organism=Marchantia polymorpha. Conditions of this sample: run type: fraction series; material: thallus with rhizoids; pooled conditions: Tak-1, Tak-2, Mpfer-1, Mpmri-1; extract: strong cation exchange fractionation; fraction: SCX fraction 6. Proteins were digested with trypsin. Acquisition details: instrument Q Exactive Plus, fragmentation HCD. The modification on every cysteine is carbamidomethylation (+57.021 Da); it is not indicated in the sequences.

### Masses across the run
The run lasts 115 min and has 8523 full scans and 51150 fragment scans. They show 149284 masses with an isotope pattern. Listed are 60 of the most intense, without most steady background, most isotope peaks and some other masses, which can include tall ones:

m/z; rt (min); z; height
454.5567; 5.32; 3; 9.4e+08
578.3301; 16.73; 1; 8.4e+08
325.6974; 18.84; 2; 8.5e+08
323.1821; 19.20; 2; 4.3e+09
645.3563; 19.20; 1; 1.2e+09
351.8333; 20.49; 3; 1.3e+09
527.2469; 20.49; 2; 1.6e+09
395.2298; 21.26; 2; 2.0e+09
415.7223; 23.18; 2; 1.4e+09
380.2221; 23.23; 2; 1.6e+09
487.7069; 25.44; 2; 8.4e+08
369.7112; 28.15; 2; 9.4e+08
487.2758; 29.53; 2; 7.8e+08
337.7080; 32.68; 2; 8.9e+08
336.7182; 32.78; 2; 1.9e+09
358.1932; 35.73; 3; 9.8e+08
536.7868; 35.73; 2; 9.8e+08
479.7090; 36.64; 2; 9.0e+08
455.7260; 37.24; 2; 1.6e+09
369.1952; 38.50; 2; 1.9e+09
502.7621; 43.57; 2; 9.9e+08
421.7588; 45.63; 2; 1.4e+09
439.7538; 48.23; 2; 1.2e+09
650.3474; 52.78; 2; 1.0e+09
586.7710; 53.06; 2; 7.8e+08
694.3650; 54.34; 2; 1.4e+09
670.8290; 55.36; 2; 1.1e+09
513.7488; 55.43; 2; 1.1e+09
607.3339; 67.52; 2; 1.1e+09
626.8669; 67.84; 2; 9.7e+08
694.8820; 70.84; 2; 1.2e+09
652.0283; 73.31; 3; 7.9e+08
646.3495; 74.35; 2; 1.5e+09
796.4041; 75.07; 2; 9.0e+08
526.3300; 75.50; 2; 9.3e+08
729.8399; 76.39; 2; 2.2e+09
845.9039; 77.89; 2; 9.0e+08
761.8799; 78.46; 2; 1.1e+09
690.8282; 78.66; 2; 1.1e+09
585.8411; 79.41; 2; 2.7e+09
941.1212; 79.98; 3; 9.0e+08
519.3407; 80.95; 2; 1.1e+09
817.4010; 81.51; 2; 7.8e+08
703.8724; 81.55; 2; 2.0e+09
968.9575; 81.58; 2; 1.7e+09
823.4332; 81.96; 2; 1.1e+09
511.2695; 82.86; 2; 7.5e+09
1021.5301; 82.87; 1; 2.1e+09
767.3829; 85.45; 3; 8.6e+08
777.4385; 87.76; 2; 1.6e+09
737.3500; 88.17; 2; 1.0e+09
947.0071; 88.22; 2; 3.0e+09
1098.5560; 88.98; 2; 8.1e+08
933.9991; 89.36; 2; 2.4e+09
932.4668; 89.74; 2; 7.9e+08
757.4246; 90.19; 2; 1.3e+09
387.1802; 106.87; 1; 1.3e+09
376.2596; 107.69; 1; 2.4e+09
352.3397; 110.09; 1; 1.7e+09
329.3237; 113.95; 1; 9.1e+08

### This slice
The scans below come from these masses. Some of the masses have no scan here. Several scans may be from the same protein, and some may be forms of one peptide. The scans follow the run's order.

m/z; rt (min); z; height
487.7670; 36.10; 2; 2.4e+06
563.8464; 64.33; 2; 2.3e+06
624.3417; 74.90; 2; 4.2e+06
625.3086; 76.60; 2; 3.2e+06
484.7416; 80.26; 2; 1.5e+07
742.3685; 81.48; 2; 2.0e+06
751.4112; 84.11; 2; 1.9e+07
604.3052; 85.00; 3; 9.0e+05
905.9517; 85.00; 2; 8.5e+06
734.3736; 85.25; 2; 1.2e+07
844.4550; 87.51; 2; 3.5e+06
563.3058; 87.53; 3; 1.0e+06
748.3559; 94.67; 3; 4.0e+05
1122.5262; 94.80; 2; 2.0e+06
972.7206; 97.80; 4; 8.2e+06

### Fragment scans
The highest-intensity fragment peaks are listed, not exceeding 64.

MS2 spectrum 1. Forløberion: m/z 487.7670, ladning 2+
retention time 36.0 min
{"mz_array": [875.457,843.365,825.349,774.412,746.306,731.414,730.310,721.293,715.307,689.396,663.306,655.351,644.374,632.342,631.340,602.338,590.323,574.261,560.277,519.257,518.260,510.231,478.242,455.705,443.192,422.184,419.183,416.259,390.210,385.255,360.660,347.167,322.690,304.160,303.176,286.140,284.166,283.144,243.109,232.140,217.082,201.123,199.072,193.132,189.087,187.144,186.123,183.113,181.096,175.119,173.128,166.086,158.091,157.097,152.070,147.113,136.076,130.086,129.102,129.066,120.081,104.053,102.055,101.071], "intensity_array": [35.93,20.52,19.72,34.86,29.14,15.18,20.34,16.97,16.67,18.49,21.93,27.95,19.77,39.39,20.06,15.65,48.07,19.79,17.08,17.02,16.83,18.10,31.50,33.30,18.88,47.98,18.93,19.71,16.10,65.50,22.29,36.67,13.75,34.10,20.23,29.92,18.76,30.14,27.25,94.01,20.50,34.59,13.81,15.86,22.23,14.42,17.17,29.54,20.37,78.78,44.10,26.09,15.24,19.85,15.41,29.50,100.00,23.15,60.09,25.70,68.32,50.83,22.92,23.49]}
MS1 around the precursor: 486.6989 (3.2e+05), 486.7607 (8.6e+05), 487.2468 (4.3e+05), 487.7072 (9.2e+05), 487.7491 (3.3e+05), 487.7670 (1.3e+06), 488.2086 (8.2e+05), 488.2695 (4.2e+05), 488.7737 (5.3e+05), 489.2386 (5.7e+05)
Sequence: VGEVSLASGR - 0.99
Identified fragments:
E immonium 102.055
a2 129.102
b2 157.097
y1-17 158.091
y1 175.119
y2 232.140
b3 286.140
y4 390.210
y6 590.323
y7 689.396
y9 875.457

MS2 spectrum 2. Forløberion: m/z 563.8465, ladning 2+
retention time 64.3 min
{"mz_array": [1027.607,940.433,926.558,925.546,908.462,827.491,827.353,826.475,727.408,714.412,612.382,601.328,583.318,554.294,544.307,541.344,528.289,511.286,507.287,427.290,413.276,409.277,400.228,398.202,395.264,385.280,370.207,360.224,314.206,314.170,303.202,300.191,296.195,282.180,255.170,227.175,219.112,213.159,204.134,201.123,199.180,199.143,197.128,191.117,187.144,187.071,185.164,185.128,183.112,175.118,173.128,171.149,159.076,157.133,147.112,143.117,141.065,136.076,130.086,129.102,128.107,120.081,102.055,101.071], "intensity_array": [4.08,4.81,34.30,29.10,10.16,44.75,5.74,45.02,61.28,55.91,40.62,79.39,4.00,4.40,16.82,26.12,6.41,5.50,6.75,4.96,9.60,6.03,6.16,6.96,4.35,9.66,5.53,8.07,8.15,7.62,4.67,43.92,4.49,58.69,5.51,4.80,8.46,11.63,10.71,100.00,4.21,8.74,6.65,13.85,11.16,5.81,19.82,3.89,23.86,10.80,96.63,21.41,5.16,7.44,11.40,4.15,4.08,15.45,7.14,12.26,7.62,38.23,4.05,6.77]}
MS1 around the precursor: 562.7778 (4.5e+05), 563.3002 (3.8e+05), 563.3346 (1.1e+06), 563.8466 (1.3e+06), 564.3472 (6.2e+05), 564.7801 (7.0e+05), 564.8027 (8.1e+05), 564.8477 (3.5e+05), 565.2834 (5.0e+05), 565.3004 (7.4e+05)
Sequence: VTVILGPSGVGK - 0.99
Identified fragments:
y1-18 129.102
y1-17 130.086
y1 147.112
a2 173.128
b2-18 183.112
int. VI-28 185.164
int. IL-28 199.180
b2 201.123
y2 204.134
int. VI 213.159
int. IL 227.175
b3-18 282.180
int. TVI-18 296.195
b3 300.191
y3 303.202
int. TVI 314.206
y4 360.224
a4 385.280
b4-18 395.264
int. PSGVG 398.202
b4 413.276
int. TVIL 427.290
y6 544.307
y7-18 583.318
y7 601.328
y8 714.412
y9 827.491
y10 926.558
y11 1027.607

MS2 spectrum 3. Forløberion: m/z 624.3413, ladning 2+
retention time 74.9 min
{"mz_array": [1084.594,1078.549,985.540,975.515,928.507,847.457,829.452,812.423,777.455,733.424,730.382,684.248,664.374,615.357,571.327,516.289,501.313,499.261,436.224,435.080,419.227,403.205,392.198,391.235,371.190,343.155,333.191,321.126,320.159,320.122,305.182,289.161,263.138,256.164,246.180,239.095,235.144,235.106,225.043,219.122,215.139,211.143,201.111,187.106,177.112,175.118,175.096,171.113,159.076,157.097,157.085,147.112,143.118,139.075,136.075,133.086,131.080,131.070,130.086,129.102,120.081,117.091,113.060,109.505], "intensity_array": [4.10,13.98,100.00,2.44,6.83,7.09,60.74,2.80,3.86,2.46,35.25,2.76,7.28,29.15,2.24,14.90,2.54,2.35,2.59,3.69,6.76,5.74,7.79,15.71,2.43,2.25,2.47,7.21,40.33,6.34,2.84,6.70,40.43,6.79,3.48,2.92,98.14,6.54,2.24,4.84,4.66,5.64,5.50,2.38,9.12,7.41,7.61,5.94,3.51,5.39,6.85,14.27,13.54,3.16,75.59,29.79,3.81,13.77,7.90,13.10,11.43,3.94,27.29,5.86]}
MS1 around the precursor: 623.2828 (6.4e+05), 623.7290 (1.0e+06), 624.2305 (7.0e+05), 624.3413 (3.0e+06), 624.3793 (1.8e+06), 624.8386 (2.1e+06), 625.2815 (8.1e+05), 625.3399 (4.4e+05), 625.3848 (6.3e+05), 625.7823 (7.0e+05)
Sequence: YVGVVDVLNNR - 0.99
Identified fragments:
int. VG-28 129.102
Y immonium 136.075
int. VG 157.097
y1 175.118
a2 235.144
int. VGV 256.164
b2 263.138
y2 289.161
b3 320.159
int. GVVD 371.190
a4 391.235
y3 403.205
b4 419.227
y4-17 499.261
y4 516.289
y5 615.357
y6 730.382
y7-17 812.423
y7 829.452
y8 928.507
y9 985.540
y10 1084.594

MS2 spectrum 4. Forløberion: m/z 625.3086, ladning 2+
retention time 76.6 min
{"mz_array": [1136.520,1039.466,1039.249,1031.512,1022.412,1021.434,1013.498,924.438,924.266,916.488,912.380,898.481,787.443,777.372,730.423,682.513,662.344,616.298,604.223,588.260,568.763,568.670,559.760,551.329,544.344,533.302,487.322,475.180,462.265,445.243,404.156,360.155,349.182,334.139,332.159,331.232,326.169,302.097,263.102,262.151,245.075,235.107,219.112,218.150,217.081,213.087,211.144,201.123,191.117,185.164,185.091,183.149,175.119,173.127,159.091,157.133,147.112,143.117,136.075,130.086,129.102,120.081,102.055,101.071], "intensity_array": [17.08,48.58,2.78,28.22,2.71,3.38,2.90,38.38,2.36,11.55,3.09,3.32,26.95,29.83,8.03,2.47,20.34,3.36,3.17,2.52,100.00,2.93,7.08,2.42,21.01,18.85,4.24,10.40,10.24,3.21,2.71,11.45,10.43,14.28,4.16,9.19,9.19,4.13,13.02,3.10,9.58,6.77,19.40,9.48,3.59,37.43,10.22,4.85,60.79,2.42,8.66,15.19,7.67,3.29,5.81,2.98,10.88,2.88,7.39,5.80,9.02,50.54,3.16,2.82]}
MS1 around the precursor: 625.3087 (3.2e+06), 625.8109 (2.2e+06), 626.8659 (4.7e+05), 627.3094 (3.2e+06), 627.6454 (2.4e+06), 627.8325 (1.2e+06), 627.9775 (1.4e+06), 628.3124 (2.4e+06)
Sequence: LPDFDEALSSR - 0.99
Identified fragments:
E immonium 102.055
F immonium 120.081
int. LS-28 173.127
y1 175.119
a2 183.149
int. PD-28 185.091
int. LS 201.123
b2 211.144
int. PD 213.087
int. DE-28 217.081
int. DF-28 235.107
int. DE 245.075
y2 262.151
int. DF 263.102
b3 326.169
y3-17 332.159
y3 349.182
int. PDF 360.155
y4-17 445.243
y4 462.265
int. PDFD 475.180
y5 533.302
y10-18^2 559.760
y10^2 568.763
b5 588.260
int. PDFDE 604.223
parent-18^2 616.298
y6 662.344
y7 777.372
y8 924.438
y9 1039.466
y10 1136.520

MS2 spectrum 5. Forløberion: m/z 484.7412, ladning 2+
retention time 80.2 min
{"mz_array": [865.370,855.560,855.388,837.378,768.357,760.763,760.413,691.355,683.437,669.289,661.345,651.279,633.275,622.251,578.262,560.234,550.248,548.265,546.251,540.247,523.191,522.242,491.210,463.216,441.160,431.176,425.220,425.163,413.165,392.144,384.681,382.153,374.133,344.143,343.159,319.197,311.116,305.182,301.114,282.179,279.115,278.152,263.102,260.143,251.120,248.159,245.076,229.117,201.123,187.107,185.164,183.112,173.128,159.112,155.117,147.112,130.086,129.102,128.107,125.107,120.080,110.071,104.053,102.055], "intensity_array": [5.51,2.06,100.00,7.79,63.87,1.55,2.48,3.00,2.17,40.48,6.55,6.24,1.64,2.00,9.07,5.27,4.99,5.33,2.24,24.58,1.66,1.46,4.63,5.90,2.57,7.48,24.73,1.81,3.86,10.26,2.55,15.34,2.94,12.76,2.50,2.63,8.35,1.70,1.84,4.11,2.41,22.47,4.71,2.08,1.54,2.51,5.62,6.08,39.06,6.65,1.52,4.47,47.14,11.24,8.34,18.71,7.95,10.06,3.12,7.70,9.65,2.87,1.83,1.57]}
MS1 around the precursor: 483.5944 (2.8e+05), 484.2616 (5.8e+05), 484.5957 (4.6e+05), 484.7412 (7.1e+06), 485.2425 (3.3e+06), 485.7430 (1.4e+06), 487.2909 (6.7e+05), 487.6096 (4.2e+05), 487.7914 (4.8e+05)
Sequence: LSVEDFMK - 0.99
Identified fragments:
E immonium 102.055
M immonium 104.053
F immonium 120.080
y1-18 129.102
y1-17 130.086
y1 147.112
int. SV-28 159.112
a2 173.128
b2-18 183.112
int. SV 187.107
b2 201.123
int. VE 229.117
int. ED 245.076
int. FM-28 251.120
y2-18 260.143
int. DF 263.102
y2 278.152
int. FM 279.115
b3-18 282.179
int. VED 344.143
int. EDF-18 374.133
y6^2 384.681
int. EDF 392.144
y3 425.220
int. SVED 431.176
int. VEDF 491.210
y4 540.247
y5-18 651.279
y5 669.289
y6 768.357
y7-18 837.378
y7 855.388

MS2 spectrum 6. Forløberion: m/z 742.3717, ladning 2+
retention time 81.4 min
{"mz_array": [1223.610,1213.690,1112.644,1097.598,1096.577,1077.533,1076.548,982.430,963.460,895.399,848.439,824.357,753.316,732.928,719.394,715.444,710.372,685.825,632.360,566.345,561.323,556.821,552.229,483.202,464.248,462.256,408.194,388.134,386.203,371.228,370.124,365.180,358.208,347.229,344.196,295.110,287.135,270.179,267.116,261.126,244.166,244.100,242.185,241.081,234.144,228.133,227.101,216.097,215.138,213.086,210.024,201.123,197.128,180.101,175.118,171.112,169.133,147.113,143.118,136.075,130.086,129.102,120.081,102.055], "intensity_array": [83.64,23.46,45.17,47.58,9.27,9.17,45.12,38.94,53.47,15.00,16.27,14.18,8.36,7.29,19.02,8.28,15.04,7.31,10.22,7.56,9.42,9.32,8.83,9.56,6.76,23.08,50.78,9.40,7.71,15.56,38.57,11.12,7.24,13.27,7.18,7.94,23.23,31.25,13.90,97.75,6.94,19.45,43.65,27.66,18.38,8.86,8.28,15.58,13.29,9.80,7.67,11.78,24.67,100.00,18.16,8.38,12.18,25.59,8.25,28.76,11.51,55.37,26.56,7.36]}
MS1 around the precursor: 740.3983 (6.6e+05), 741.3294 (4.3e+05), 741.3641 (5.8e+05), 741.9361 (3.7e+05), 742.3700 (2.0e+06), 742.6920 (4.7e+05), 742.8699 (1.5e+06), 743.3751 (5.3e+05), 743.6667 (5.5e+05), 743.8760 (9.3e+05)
Sequence: IM(+15.99)FLDESAVDLSK - 0.99
Identified fragments:
E immonium 102.055
F immonium 120.081
y1-18 129.102
y1-17 130.086
y1 147.113
b2-64 197.128
y2 234.144
b2 261.126
b3-64 344.196
y3 347.229
b3 408.194
y4 462.256
y5 561.323
y6 632.360
y12^2 685.825
parent-64^2 710.372
y7 719.394
y8 848.439
y9 963.460
y10 1076.548
y11 1223.610

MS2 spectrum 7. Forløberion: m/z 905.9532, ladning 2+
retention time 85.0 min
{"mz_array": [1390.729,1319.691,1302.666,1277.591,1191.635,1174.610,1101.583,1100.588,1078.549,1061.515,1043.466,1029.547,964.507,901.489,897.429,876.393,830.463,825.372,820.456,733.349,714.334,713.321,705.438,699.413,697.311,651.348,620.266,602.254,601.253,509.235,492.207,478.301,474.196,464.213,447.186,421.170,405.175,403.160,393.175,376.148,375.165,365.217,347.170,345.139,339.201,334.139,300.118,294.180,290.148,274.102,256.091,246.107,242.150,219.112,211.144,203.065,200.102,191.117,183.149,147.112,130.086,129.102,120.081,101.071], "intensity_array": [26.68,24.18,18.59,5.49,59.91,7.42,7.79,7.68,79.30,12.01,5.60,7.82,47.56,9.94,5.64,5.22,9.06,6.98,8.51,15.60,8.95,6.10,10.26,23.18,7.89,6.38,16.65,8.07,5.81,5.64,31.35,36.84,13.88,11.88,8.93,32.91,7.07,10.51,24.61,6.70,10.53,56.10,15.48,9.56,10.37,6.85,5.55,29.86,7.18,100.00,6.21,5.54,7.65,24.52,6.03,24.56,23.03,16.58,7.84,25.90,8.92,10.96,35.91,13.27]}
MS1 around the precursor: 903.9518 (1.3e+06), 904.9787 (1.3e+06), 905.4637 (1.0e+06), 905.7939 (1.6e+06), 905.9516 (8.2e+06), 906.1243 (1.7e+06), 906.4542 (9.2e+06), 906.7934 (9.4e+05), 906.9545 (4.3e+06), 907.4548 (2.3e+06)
Sequence: SDAFAQLNGSDNIIAFK - 0.99
Identified fragments:
Q immonium 101.071
F immonium 120.081
y1-18 129.102
y1-17 130.086
y1 147.112
int. AF-28 191.117
int. AQ 200.102
b2 203.065
int. AF 219.112
int. QL 242.150
a3 246.107
b3-18 256.091
b3 274.102
int. AFA 290.148
y2 294.180
int. DAF 334.139
int. FAQ 347.170
y3 365.217
a4 393.175
b4-18 403.160
int. DAFA 405.175
b4 421.170
a5 464.213
b5-18 474.196
y4 478.301
b5 492.207
b6-18 602.254
b6 620.266
y12-18^2 651.348
b7 733.349
y7 820.456
parent-17^2 897.429
y9 964.507
y10-17 1061.515
y10 1078.549
y11-17 1174.610
y11 1191.635
y12-17 1302.666
y12 1319.691
y13 1390.729

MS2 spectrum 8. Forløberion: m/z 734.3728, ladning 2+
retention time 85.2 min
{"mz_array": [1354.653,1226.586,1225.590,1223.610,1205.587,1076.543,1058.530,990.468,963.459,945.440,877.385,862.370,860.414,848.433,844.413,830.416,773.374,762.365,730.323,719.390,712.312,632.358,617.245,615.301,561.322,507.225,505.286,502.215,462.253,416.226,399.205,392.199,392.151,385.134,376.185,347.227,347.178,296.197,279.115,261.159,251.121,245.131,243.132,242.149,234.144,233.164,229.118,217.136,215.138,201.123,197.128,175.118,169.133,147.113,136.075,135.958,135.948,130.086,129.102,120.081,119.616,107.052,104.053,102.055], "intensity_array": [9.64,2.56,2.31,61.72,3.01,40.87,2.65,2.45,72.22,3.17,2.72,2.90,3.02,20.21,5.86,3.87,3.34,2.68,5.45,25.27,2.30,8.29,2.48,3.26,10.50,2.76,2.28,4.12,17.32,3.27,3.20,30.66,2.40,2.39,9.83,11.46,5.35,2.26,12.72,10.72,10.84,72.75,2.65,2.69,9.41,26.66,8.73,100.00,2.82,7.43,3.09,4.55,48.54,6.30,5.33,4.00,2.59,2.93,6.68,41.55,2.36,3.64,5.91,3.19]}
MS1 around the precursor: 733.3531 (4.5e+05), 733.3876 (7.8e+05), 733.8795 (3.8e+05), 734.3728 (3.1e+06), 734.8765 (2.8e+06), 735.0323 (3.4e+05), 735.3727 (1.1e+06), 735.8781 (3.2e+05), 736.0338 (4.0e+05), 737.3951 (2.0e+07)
Compared with scan 6, the neutral mass is about 16.00 Da lighter. Recurring here: scan 6's y4, y5, y6, y7, y8, y9, y10 and y11. Moved by the same mass: scan 6's b2 to 245.131, b3 to 392.199.
Sequence: IMFLDESAVDLSK - 0.99
Identified fragments:
E immonium 102.055
M immonium 104.053
F immonium 120.081
y1-18 129.102
y1-17 130.086
y1 147.113
int. LS 201.123
a2 217.136
int. LD 229.118
int. FL-28 233.164
y2 234.144
b2 245.131
int. MF-28 251.121
int. FL 261.159
int. MF 279.115
y3 347.227
int. FLD 376.185
b3 392.199
y4 462.253
b4 505.286
int. MFLD 507.225
y5 561.322
y6 632.358
y7 719.390
y8-18 830.416
y8 848.433
y9-18 945.440
y9 963.459
y10-18 1058.530
y10 1076.543
y11 1223.610
y12 1354.653

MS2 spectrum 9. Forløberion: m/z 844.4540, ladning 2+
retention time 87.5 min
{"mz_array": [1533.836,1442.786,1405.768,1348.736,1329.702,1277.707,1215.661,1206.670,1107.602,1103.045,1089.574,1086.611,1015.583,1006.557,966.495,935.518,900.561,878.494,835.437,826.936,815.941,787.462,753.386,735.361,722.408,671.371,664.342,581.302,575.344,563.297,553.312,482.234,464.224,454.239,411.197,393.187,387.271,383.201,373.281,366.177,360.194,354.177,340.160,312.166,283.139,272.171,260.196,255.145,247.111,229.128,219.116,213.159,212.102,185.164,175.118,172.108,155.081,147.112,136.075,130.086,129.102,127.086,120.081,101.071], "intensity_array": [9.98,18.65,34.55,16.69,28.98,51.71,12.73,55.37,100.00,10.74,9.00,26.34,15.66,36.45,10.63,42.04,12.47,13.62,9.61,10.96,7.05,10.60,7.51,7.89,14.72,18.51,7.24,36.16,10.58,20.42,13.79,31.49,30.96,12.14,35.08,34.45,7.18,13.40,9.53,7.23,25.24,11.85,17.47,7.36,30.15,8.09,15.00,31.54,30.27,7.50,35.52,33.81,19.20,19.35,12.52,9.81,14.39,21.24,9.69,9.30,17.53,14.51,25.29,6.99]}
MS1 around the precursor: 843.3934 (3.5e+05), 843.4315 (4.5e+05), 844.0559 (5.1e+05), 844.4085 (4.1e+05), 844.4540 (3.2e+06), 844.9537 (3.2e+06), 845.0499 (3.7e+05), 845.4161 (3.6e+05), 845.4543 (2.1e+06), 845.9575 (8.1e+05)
Sequence: GPGAGAAVTAGGVFSDILK - 0.99
Identified fragments:
F immonium 120.081
a2 127.086
y1-18 129.102
y1-17 130.086
y1 147.112
b2 155.081
b3 212.102
a4 255.145
y2 260.196
b4 283.139
a5 312.166
b5 340.160
int. PGAGA 354.177
y3 373.281
a6 383.201
b6-18 393.187
b6 411.197
a7 454.239
b7-18 464.224
b7 482.234
a8 553.312
b8-18 563.297
y5 575.344
b8 581.302
b9-18 664.342
y6 722.408
b10 753.386
y18^2 815.941
y8 878.494
y9 935.518
b13 966.495
y10 1006.557
y11 1107.602
y12 1206.670
y13 1277.707
y14 1348.736
y15 1405.768
y17 1533.836

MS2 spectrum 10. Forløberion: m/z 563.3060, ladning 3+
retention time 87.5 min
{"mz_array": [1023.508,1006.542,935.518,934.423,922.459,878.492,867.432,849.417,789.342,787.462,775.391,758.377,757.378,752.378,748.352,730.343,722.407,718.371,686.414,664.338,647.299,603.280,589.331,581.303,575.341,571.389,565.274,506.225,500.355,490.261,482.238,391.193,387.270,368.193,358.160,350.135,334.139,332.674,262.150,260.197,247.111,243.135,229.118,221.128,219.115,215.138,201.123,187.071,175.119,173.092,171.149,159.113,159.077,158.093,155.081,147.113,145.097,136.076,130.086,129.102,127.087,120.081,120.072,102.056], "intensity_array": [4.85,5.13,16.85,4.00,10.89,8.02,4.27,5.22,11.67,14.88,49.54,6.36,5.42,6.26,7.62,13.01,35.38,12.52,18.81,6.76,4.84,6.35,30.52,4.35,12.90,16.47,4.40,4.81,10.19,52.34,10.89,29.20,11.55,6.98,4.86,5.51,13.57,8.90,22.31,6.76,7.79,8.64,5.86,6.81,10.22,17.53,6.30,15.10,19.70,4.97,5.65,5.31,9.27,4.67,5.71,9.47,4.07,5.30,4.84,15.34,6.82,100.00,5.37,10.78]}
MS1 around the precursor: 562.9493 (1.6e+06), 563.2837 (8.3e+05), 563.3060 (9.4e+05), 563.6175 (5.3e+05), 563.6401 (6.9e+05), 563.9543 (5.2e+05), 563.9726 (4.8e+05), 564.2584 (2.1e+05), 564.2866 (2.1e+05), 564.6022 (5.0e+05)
Same neutral mass as scan 9, at another charge and at about the same time. The peaks in common include that scan's b7, b8, y1, y2, y5, y6, y8 and y9.
Sequence: GPGAGAAVTAGGVFSDILK - 0.99
Identified fragments:
F immonium 120.081
a2 127.087
y1-18 129.102
y1-17 130.086
y1 147.113
b2 155.081
y2 260.197
int. FSD 350.135
b7 482.238
y5 575.341
b8 581.303
b9-18 664.338
y6 722.407
b12-18 849.417
b12 867.432
y8 878.492
y9 935.518

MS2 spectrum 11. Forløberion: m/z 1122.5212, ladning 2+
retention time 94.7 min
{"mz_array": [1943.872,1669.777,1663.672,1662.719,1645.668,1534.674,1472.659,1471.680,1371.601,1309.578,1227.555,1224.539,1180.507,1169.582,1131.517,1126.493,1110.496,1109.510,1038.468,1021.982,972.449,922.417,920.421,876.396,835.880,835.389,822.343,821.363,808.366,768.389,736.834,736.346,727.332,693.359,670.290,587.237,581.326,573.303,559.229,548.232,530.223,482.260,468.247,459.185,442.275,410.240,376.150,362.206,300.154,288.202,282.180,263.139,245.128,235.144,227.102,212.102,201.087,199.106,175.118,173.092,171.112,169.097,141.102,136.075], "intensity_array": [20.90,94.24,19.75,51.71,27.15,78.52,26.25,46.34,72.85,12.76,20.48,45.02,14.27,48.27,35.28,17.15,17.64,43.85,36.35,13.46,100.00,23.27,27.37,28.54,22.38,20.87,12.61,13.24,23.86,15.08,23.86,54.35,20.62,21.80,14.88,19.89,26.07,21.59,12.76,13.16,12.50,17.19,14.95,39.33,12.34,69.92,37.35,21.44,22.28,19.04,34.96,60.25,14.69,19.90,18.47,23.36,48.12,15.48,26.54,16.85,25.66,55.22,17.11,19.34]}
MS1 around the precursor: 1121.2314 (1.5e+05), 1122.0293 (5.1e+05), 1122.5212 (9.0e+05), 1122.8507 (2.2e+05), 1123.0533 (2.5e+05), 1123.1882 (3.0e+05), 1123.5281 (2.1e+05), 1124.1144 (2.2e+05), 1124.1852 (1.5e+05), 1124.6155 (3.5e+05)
Sequence: AEVPALQYFDATEDFEELR with an M+1 precursor - 0.90
Identified fragments:
Y immonium 136.075
a2 173.092
y1 175.118
b2 201.087
int. PAL 282.180
y2 288.202
b3 300.154
int. PALQ 410.240
b5 468.247
int. PALQY 573.303
b6 581.326
y5 693.359
y16^2 972.449
y17^2 1021.982
y8 1038.468
y9 1109.510
y10 1224.539
y11 1371.601
y12 1534.674
y13 1662.719
y16 1943.872

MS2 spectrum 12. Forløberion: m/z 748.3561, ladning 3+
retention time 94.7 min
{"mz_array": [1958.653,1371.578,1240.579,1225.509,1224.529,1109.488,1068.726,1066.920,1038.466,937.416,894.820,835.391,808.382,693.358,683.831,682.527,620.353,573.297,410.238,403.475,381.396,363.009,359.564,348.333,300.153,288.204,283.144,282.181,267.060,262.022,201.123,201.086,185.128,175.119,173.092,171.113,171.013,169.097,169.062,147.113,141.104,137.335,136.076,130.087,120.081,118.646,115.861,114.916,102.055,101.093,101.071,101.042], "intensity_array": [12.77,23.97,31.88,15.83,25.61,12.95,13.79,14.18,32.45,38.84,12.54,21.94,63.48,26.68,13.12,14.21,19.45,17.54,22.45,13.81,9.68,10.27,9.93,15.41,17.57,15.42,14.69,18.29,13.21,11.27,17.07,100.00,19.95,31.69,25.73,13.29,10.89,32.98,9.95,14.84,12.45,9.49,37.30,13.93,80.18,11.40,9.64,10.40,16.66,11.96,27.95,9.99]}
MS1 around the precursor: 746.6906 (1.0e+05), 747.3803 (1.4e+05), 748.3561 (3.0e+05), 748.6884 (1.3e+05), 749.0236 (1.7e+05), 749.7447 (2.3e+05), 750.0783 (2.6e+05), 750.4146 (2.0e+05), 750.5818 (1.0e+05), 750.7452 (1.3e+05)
Sequence: AEVPALQYFDATEDFEELR - 0.99
Identified fragments:
Q immonium 101.071
E immonium 102.055
F immonium 120.081
Y immonium 136.076
int. PA 169.097
a2 173.092
y1 175.119
int. AL 185.128
b2 201.086
int. PAL 282.181
y2 288.204
b3 300.153
int. PALQ 410.238
int. PALQY 573.297
y5 693.358
y6 808.382
y7 937.416
y8 1038.466
y10 1224.529

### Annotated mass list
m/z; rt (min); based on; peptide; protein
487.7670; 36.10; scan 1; VGEVSLASGR; EngC GTPase domain-containing protein (A0A176W965)
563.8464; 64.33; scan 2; VTVILGPSGVGK; EngC GTPase domain-containing protein (A0A176W965)
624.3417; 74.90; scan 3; YVGVVDVLNNR; Homoserine dehydrogenase (A0AAF6BQF7)
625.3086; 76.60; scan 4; LPDFDEALSSR; Homoserine dehydrogenase (A0AAF6BQF7)
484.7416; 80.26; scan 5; LSVEDFMK; Homoserine dehydrogenase (A0AAF6BQF7)
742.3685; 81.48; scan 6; IM(+15.99)FLDESAVDLSK; Homoserine dehydrogenase (A0AAF6BQF7)
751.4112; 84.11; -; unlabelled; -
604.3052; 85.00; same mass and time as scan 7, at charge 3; SDAFAQLNGSDNIIAFK; Homoserine dehydrogenase (A0AAF6BQF7)
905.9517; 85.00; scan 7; SDAFAQLNGSDNIIAFK; Homoserine dehydrogenase (A0AAF6BQF7)
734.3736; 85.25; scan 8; IMFLDESAVDLSK; Homoserine dehydrogenase (A0AAF6BQF7)
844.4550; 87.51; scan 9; GPGAGAAVTAGGVFSDILK; Homoserine dehydrogenase (A0AAF6BQF7)
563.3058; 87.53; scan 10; GPGAGAAVTAGGVFSDILK; Homoserine dehydrogenase (A0AAF6BQF7)
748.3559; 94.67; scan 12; AEVPALQYFDATEDFEELR; EngC GTPase domain-containing protein (A0A176W965)
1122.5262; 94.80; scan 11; AEVPALQYFDATEDFEELR with an M+1 precursor; EngC GTPase domain-containing protein (A0A176W965)
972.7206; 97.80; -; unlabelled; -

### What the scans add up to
- Scans 1, 2, 11 and 12: 3 peptides of EngC GTPase domain-containing protein (AXG93_702s1230, A0A176W965). These scans cover residues 346-357 and 392-420 of its 587 residues.
- Scans 3, 4, 5, 6, 7, 8, 9 and 10: 6 peptides of Homoserine dehydrogenase (Mp_6g10010, A0AAF6BQF7). These scans cover residues 52-64, 259-266, 268-278, 291-301, 312-328 and 341-359 of its 368 residues.